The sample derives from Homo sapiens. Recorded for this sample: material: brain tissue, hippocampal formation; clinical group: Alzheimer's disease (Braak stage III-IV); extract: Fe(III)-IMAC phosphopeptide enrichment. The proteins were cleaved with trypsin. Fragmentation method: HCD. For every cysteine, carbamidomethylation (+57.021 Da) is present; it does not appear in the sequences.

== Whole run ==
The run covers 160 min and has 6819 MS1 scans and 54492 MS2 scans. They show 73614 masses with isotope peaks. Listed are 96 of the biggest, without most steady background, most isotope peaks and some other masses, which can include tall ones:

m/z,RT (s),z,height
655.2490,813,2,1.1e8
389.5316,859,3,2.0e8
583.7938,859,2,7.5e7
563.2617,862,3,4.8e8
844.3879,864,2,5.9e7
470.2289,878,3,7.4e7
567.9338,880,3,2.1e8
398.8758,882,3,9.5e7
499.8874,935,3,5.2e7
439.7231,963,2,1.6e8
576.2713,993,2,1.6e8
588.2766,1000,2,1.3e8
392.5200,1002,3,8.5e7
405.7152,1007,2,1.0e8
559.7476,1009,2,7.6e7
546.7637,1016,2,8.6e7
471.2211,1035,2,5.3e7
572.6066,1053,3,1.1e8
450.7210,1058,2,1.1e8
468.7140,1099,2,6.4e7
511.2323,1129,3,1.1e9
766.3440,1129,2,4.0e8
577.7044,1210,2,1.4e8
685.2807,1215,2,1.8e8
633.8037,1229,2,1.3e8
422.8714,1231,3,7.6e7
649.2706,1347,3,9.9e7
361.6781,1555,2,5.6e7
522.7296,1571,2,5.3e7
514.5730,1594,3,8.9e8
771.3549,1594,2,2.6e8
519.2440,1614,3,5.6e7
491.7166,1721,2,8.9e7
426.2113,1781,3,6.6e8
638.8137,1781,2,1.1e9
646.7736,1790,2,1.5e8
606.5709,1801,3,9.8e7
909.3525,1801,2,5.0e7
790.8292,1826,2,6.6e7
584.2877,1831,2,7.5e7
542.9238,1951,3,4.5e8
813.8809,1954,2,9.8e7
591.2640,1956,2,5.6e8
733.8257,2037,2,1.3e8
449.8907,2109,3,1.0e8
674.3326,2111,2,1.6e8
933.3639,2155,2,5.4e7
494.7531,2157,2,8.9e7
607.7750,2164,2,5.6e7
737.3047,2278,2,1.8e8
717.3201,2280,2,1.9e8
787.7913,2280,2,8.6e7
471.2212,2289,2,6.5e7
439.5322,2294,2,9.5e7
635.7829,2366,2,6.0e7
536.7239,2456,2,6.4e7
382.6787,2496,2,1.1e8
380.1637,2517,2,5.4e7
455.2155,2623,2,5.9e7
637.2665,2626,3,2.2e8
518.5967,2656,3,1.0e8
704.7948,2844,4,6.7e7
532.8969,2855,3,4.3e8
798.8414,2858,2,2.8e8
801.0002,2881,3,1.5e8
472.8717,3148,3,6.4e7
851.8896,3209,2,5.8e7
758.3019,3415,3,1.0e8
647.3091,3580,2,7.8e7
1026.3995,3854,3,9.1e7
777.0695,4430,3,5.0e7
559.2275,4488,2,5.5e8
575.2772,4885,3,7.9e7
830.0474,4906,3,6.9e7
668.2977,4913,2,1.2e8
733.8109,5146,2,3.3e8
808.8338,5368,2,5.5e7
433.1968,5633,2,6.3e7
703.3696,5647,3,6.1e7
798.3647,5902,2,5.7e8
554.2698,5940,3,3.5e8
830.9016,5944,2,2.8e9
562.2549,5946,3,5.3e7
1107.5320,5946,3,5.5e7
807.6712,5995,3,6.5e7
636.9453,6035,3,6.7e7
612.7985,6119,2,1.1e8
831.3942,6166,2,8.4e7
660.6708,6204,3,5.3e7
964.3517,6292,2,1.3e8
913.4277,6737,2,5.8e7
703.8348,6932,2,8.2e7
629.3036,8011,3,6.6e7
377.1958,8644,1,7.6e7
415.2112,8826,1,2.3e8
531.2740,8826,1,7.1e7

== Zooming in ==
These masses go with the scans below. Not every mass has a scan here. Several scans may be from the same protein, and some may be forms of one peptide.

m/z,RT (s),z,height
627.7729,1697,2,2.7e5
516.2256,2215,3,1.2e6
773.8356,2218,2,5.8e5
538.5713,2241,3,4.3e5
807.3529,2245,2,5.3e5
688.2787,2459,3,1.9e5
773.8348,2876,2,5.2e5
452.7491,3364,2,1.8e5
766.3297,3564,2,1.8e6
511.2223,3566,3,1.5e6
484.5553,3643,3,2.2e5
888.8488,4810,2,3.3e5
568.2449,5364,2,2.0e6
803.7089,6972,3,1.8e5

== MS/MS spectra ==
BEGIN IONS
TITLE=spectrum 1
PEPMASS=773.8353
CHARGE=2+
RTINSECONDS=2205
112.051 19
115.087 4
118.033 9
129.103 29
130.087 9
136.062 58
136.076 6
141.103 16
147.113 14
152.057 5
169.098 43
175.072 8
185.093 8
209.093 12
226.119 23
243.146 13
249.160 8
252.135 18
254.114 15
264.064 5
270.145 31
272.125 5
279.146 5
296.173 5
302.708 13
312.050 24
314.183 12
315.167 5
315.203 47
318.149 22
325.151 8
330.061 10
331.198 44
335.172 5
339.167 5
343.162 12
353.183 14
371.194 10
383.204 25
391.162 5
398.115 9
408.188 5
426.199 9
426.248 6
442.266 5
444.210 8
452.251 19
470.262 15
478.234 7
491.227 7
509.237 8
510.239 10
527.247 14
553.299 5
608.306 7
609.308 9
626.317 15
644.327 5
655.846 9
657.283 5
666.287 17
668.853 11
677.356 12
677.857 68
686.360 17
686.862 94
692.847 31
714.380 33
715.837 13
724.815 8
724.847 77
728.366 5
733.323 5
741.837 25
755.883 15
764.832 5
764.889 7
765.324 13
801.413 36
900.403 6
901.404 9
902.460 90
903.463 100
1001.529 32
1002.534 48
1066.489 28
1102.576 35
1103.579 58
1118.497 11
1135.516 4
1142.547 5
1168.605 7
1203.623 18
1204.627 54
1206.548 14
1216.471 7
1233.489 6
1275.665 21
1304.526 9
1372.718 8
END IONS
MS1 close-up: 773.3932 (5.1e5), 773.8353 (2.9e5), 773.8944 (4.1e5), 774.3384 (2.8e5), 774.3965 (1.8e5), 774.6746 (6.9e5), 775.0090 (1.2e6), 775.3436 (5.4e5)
Candidates:
1. NKAS[Phospho]PQSEFM[Oxidation]PSK (very high)
Protein: Anillin (ANLN, Q9NQW6)
Interpreted peaks: y1 147.113, y3 331.198, y4 478.234, y9 1066.489, y10 1233.489, y11 1304.526, b2 243.146, b3 314.183, b10 1216.471, y1-H2O 129.103, y1-NH3 130.087, y10-H3PO4 1135.516, y11-H3PO4 1206.548, b2-NH3 226.119, b3-H2O 296.173, b4-H3PO4 383.204, b10-H3PO4 1118.497, p-H3PO4++ 724.847, p-CH4SO++ 741.837, p-H2O++ 764.832, p-NH3++ 765.324

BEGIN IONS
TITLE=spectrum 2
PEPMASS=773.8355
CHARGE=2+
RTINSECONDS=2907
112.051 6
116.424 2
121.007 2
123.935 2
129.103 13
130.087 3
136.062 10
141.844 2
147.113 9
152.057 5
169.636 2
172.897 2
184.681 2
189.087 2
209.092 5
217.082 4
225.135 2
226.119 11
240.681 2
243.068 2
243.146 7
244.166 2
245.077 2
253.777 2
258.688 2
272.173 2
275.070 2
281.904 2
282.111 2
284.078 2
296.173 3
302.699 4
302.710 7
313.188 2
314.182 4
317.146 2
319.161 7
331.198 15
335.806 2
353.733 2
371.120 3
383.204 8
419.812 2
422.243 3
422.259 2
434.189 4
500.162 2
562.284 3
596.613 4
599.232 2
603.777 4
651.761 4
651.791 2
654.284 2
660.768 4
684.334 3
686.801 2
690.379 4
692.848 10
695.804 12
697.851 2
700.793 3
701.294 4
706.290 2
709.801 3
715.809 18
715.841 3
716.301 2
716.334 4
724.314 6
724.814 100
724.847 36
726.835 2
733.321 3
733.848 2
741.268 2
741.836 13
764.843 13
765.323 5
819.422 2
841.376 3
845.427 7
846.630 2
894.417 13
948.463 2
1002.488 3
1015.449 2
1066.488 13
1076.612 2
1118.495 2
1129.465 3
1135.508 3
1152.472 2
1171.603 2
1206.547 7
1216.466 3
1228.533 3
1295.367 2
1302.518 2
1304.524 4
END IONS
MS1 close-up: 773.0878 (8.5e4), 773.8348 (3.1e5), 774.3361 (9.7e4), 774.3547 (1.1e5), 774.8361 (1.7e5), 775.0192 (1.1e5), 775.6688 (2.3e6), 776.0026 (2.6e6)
The same precursor as scan 1, but 12 min later. Shared peaks include scan 1's b2, b3, b10, y1, y3, y9 and y11.
Candidates:
1. NKAS[Phospho]PQSEFM[Oxidation]PSK (very high)
Protein: Anillin (ANLN, Q9NQW6)
Interpreted peaks: y1 147.113, y3 331.198, y7 841.376, y9 1066.488, y11 1304.524, b2 243.146, b3 314.182, b6 706.290, b10 1216.466, y1-H2O 129.103, y1-NH3 130.087, y3-H2O 313.188, y9-CH4SO 1002.488, y10-H3PO4 1135.508, y11-H3PO4 1206.547, y11-H3PO4++ 603.777, b2-H2O 225.135, b2-NH3 226.119, b3-H2O 296.173, b4-H3PO4 383.204, b10-H3PO4 1118.495, b10-CH4SO 1152.472, b12-H3PO4++ 651.791, p-H3PO4++ 724.847, p-CH4SO++ 741.836, p-NH3++ 765.323

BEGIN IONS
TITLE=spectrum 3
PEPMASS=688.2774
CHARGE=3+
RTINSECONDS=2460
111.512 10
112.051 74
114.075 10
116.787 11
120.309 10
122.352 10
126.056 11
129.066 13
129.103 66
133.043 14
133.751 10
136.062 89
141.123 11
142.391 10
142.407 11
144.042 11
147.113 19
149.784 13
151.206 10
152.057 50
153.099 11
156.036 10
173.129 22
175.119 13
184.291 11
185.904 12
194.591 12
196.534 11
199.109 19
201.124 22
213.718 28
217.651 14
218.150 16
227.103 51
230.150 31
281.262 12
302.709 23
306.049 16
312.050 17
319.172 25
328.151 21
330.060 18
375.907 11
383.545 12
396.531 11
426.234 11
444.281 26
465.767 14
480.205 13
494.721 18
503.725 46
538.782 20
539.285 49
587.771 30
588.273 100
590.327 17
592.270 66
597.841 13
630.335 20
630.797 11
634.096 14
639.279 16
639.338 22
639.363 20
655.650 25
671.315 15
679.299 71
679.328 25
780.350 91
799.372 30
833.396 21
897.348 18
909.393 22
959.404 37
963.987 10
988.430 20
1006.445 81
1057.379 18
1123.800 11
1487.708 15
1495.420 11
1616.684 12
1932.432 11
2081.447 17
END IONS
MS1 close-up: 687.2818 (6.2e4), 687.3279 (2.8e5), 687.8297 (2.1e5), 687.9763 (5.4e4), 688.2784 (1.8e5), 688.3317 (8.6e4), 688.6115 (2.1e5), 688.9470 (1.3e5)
Candidates:
1. TKS[Phospho]WGEQCPETSGTDSGR (high)
Protein: Inositol-trisphosphate 3-kinase B (ITPKB, P27987)
Interpreted peaks: y1 175.119, y3 319.172, y6 592.270, y7 679.299, y8 780.350, y9 909.393, y10 1006.445, y10++ 503.725, b2 230.150, b7 897.348, b8 1057.379, y10-H2O 988.430, y10-H2O++ 494.721, b6-H3PO4 671.315, b7-H3PO4 799.372, b8-H3PO4 959.404, b8-H3PO4++ 480.205, int. PET 328.151, C(cam) immonium 133.043

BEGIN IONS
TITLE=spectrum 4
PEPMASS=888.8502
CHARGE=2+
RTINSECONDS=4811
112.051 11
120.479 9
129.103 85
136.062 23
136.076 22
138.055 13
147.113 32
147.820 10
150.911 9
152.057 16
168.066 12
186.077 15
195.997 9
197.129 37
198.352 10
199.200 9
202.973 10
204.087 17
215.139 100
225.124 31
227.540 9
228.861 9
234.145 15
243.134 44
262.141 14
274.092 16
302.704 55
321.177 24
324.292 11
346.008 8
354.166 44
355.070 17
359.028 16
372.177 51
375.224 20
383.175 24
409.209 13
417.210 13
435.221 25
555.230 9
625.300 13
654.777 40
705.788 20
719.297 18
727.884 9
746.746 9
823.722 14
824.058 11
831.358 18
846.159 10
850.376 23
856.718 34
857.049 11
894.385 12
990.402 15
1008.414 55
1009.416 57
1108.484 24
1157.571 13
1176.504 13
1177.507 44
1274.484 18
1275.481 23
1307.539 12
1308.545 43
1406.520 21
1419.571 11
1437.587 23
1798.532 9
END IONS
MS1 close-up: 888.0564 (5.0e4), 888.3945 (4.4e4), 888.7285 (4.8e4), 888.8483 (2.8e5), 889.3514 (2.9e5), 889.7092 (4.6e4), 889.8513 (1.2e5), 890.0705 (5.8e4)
Candidates:
1. EIEMS[Phospho]VDDDDINSSK (very high)
Protein: Anillin (ANLN, Q9NQW6)
Interpreted peaks: y1 147.113, y2 234.145, y3 321.177, y4 435.221, y9 1008.414, y11 1274.484, b2 243.134, b3 372.177, y1-H2O 129.103, y4-H2O 417.210, y9-H2O 990.402, y11-H3PO4 1176.504, y12-H3PO4 1307.539, b2-H2O 225.124, b3-H2O 354.166, a2 215.139, y9 isotope 1009.416, y11 isotope 1275.481

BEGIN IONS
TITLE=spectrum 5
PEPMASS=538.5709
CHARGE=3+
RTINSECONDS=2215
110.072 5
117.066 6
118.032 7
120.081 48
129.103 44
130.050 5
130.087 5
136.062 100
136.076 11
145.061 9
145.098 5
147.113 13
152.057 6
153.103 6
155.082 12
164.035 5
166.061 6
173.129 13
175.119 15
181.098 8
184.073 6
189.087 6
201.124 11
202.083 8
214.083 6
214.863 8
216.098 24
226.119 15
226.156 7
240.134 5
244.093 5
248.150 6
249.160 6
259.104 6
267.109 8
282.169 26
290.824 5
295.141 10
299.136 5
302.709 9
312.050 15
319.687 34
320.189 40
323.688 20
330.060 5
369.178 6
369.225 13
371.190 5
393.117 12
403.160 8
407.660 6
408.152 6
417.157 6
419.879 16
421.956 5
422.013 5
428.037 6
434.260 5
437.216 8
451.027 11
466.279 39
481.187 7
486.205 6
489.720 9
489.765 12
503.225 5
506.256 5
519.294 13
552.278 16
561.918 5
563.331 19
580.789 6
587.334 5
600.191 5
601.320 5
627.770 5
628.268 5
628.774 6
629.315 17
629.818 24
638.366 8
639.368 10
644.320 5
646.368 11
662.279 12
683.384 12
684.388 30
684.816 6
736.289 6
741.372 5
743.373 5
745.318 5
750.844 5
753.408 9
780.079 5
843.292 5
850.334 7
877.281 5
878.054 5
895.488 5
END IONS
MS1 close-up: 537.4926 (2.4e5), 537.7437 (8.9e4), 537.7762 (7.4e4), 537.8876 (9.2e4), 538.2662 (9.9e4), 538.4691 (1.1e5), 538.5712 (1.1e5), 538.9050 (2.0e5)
Candidates:
1. SGGGPGPSGSET[Phospho]PPPPR (high)
Protein: Inositol-trisphosphate 3-kinase B (ITPKB, P27987)
Interpreted peaks: y1 175.119, y3 369.225, y4 466.279, y5 563.331, y5++ 282.169, b2 145.061, b3 202.083, b4 259.104, y6-H3PO4 646.368, y6-H3PO4++ 323.688, y11-H3PO4++ 552.278, y12-H3PO4++ 580.789, y13-H3PO4++ 629.315, b3-H2O 184.073, a2 117.066, y13-H3PO4++ isotope 629.818

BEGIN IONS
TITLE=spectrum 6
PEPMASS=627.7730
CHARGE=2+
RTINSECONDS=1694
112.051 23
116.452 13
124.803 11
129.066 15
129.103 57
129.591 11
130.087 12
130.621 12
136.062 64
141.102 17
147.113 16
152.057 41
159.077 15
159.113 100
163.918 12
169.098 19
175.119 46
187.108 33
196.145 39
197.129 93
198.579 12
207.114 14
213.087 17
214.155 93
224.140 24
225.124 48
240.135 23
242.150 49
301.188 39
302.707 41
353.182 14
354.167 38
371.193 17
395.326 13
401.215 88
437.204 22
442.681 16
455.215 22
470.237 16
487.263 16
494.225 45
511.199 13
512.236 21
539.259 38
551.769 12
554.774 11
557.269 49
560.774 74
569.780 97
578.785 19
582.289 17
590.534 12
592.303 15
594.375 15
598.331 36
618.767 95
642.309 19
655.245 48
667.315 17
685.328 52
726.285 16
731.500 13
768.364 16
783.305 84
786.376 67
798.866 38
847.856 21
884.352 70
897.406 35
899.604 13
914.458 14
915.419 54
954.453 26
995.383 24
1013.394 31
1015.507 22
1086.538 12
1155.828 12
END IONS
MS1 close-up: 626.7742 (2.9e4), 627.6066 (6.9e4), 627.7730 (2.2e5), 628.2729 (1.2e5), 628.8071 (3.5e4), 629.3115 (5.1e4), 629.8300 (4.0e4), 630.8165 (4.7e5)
Candidates:
1. QLETGASS[Phospho]PER (very high)
Protein: Zinc finger and BTB domain-containing protein 20 (ZBTB20, Q9HC78)
Interpreted peaks: y1 175.119, y3 401.215, y5 655.245, y6 726.285, y7 783.305, y8 884.352, y8++ 442.681, y9 1013.394, b2 242.150, b3 371.193, y4-H3PO4 470.237, y5-H3PO4 557.269, y7-H3PO4 685.328, y8-H3PO4 786.376, y9-H3PO4 915.419, y9-H2O 995.383, b2-H2O 224.140, b2-NH3 225.124, b3-H2O 353.182, b3-NH3 354.167, b4-NH3 455.215, b5-NH3 512.236, b6-H2O 582.289, a2 214.155, p-H3PO4++ 578.785, p-H2O++ 618.767, int. GA 129.066, int. TG 159.077

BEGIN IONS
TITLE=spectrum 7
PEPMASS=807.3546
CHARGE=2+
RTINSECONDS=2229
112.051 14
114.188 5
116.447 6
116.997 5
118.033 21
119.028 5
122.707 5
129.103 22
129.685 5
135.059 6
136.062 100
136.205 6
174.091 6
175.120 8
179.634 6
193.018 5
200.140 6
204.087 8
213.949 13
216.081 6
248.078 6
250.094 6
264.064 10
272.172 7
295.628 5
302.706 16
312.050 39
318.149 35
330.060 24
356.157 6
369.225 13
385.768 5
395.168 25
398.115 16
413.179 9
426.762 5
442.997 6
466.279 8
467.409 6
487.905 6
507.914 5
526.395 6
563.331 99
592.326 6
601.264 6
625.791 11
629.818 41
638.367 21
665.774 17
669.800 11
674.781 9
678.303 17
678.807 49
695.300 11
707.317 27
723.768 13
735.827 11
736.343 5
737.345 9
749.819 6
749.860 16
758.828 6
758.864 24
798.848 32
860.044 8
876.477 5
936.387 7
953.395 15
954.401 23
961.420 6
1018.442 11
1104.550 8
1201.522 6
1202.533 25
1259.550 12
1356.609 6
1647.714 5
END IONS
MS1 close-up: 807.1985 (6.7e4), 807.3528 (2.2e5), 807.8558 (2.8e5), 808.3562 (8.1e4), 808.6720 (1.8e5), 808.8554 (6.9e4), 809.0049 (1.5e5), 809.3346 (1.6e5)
Candidates:
1. SGGGPGPSGS[Phospho]ETPPPPR (low)
2. SGGGPGPSGSET[Phospho]PPPPR (very low)
3. SGGGPGPS[Phospho]GSETPPPPR (very low)
Same sequence; the site is what is uncertain.
Protein: Inositol-trisphosphate 3-kinase B (ITPKB, P27987)
Interpreted peaks, assuming the first: y1 175.120, y2 272.172, y3 369.225, y4 466.279, y5 563.331, y11 1201.522, y11++ 601.264, y13++ 678.303, b5 356.157, b6 413.179, b6-H2O 395.168, b12-H3PO4 953.395

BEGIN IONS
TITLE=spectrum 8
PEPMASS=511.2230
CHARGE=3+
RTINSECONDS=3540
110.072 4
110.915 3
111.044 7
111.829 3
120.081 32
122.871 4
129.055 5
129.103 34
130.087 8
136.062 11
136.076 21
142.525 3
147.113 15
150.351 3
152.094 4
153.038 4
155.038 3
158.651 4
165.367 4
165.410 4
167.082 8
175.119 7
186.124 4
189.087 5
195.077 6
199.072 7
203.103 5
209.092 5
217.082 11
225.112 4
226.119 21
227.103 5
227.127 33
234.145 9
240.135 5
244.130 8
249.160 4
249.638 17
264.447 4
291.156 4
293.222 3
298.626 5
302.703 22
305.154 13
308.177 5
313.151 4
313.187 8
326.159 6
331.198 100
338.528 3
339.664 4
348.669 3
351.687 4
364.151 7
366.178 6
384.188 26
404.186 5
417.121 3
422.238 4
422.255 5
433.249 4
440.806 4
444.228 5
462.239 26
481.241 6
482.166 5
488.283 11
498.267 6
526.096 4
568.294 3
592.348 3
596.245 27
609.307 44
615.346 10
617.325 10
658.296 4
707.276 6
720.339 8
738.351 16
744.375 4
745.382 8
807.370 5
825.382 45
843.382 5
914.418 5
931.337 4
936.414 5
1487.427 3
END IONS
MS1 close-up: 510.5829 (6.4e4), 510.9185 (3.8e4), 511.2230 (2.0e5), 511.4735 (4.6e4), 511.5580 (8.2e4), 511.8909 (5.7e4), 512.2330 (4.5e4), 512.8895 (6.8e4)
Candidates:
1. N[Deamidated]KASPQS[Phospho]EFMPSK (high)
Protein: Anillin (ANLN, Q9NQW6)
Interpreted peaks: y1 147.113, y2 234.145, y3 331.198, y4 462.239, y5 609.307, y5++ 305.154, y6 738.351, b2 244.130, y1-H2O 129.103, y1-NH3 130.087, y3-H2O 313.187, y4-H2O 444.228, y6-H2O 720.339, y7-H3PO4 807.370, y7-H3PO4++ 404.186, b2-H2O 226.119, b2-NH3 227.103, b4-H2O 384.188, b5-H2O 481.241, b7-H3PO4++ 348.669, b8-H3PO4 825.382, int. SPQ 313.151, F immonium 120.081

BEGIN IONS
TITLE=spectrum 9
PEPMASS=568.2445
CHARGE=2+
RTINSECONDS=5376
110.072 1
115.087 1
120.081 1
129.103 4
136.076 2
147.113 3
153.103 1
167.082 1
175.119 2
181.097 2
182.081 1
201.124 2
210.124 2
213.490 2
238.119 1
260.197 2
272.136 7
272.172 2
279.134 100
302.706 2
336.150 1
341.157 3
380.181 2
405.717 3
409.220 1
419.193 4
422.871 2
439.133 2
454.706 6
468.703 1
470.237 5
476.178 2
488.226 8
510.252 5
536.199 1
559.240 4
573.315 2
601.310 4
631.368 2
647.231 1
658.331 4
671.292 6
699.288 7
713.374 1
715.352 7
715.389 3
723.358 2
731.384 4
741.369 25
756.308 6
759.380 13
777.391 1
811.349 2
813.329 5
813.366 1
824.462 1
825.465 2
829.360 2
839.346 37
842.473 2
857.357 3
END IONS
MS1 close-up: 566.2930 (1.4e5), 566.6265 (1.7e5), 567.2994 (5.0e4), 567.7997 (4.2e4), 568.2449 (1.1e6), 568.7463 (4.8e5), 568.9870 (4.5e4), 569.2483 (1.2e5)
Candidates:
1. RDS[Phospho]FIGTPY (very high)
Protein: STE20-like serine/threonine-protein kinase (SLK, Q9H2G2) (or a close relative)
Interpreted peaks: y1 182.081, y2 279.134, y3 380.181, b2 272.136, b3 439.133, b5 699.288, b6 756.308, b7 857.357, y4-H2O 419.193, b3-H3PO4 341.157, b4-H3PO4 488.226, b5-H3PO4 601.310, b6-H3PO4 658.331, b7-H3PO4 759.380, b7-H2O 839.346, b8-H2O++ 468.703, a5 671.292, a7 829.360, p-H2O++ 559.240, F immonium 120.081, Y immonium 136.076

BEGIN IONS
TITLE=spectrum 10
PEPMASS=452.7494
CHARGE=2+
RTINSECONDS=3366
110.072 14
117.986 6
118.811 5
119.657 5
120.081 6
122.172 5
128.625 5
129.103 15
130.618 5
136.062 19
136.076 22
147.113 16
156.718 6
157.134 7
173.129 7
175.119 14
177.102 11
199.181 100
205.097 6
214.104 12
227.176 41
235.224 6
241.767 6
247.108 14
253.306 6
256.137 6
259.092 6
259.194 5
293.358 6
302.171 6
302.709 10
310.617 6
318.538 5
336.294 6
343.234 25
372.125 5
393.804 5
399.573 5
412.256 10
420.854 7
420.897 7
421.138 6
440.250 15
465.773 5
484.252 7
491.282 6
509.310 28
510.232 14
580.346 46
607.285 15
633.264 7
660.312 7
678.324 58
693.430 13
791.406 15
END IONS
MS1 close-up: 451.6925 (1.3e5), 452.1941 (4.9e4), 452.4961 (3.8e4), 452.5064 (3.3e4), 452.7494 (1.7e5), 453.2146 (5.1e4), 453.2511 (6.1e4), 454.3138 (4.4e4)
Candidates:
1. IIAPS[Phospho]PVK (very high)
Protein: Band 4.1-like protein 4A (EPB41L4A, Q9HCS5)
Interpreted peaks: y1 147.113, y3 343.234, y4 510.232, y5 607.285, y6 678.324, y7 791.406, b2 227.176, y1-H2O 129.103, y4-H3PO4 412.256, y4-NH3++ 247.108, y5-H3PO4 509.310, y6-H3PO4 580.346, y6-H2O 660.312, y7-H3PO4 693.430, a2 199.181

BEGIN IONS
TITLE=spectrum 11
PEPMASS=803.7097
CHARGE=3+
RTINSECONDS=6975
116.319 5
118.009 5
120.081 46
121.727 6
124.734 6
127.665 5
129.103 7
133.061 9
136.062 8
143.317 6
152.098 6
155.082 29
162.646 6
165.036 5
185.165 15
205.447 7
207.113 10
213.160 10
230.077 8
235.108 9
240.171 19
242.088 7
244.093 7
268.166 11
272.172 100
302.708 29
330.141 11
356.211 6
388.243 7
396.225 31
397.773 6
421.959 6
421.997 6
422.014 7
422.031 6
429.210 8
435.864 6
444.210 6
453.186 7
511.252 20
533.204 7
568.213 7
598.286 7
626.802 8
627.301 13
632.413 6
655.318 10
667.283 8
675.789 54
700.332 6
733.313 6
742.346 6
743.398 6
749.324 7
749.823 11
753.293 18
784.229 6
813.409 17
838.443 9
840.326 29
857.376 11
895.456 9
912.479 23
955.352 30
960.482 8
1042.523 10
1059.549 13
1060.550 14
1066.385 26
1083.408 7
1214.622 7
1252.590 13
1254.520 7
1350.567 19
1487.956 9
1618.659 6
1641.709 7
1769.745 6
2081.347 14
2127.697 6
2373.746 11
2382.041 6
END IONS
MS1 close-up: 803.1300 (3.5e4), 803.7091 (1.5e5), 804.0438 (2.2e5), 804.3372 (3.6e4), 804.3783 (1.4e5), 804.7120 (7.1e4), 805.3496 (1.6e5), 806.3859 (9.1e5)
Candidates:
1. IVSQNVGDVFPGIQDSGQDT[Phospho]PR (very high)
Protein: Zinc finger and BTB domain-containing protein 20 (ZBTB20, Q9HC78)
Interpreted peaks: y2 272.172, y3 453.186, y4 568.213, y6 753.293, y7 840.326, y8 955.352, y9 1083.408, y12 1350.567, y12++ 675.789, y13++ 749.324, b2 213.160, b8 813.409, b9 912.479, b10 1059.549, y6-H3PO4 655.318, y7-H3PO4 742.346, y8-H3PO4 857.376, y9-NH3 1066.385, y9-H2O++ 533.204, y12-H3PO4 1252.590, y12-H3PO4++ 626.802, y13-H3PO4++ 700.332, b9-NH3 895.456, b10-NH3 1042.523, a2 185.165, int. PG 155.082, int. QD 244.093, int. PGI 268.166, int. SQN 330.141, int. PGIQ 396.225, int. VSQN 429.210, int. IQDS 444.210, int. PGIQD 511.252, int. PGIQDS 598.286, F immonium 120.081, y13++ isotope 749.823, b10 isotope 1060.550

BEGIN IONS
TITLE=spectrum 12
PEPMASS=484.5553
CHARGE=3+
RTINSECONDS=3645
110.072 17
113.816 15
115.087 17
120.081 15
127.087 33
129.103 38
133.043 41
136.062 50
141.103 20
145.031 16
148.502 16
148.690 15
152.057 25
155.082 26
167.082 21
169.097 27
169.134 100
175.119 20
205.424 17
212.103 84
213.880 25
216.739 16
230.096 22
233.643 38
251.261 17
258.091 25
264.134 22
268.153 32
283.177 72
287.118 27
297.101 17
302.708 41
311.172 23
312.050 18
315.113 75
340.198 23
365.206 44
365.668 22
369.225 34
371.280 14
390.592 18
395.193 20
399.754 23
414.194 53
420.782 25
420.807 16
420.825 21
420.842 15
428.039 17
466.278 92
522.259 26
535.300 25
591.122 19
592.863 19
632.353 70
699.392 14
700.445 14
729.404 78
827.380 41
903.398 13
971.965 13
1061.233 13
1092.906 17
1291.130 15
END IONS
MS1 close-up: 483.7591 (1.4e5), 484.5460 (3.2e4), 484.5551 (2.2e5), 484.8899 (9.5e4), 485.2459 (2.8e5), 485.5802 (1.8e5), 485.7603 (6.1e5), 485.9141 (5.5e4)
Candidates:
1. GGPVGPCPPS[Phospho]PPPR (very high)
Protein: Isoform 2 of Voltage-dependent calcium channel beta subunit-associated regulatory protein (CBARP, Q8N350-4)
Interpreted peaks: y1 175.119, y3 369.225, y4 466.278, y4++ 233.643, y6++ 365.668, y7 827.380, y7++ 414.194, b3 212.103, b4 311.172, y5-H3PO4 535.300, y5-H3PO4++ 268.153, y6-H3PO4 632.353, y7-H3PO4 729.404, y7-H3PO4++ 365.206, y10-H3PO4++ 522.259, a4 283.177, int. GPC 315.113, C(cam) immonium 133.043

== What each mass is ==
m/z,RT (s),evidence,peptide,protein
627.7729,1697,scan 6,QLETGASS[Phospho]PER,ZBTB20
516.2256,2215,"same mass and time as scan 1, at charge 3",NKAS[Phospho]PQSEFM[Oxidation]PSK,ANLN
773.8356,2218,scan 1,NKAS[Phospho]PQSEFM[Oxidation]PSK,ANLN
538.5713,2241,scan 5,SGGGPGPSGSET[Phospho]PPPPR,ITPKB
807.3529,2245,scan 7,SGGGPGPSGS[Phospho]ETPPPPR (site uncertain),ITPKB
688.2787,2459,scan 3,TKS[Phospho]WGEQCPETSGTDSGR,ITPKB
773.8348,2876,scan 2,NKAS[Phospho]PQSEFM[Oxidation]PSK,ANLN
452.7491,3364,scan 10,IIAPS[Phospho]PVK,EPB41L4A
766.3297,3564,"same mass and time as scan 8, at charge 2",N[Deamidated]KASPQS[Phospho]EFMPSK,ANLN
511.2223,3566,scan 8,N[Deamidated]KASPQS[Phospho]EFMPSK,ANLN
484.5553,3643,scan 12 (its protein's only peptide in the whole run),GGPVGPCPPS[Phospho]PPPR,CBARP (rests on one peptide)
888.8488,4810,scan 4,EIEMS[Phospho]VDDDDINSSK,ANLN
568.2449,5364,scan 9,RDS[Phospho]FIGTPY,SLK (or a close relative)
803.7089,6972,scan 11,IVSQNVGDVFPGIQDSGQDT[Phospho]PR,ZBTB20

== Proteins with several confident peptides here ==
- Scans 1, 2, 4 and 8: 2 peptides of Anillin (ANLN, Q9NQW6). These scans cover residues 549-563 and 789-801 of its 1124 residues.
- Scans 3, 5 and 7: 2 peptides of Inositol-trisphosphate 3-kinase B (ITPKB, P27987). These scans cover residues 22-38 and 202-219 of its 946 residues.
- Scans 6 and 11: 2 peptides of Zinc finger and BTB domain-containing protein 20 (ZBTB20, Q9HC78). These scans cover residues 192-213 and 425-435 of its 741 residues.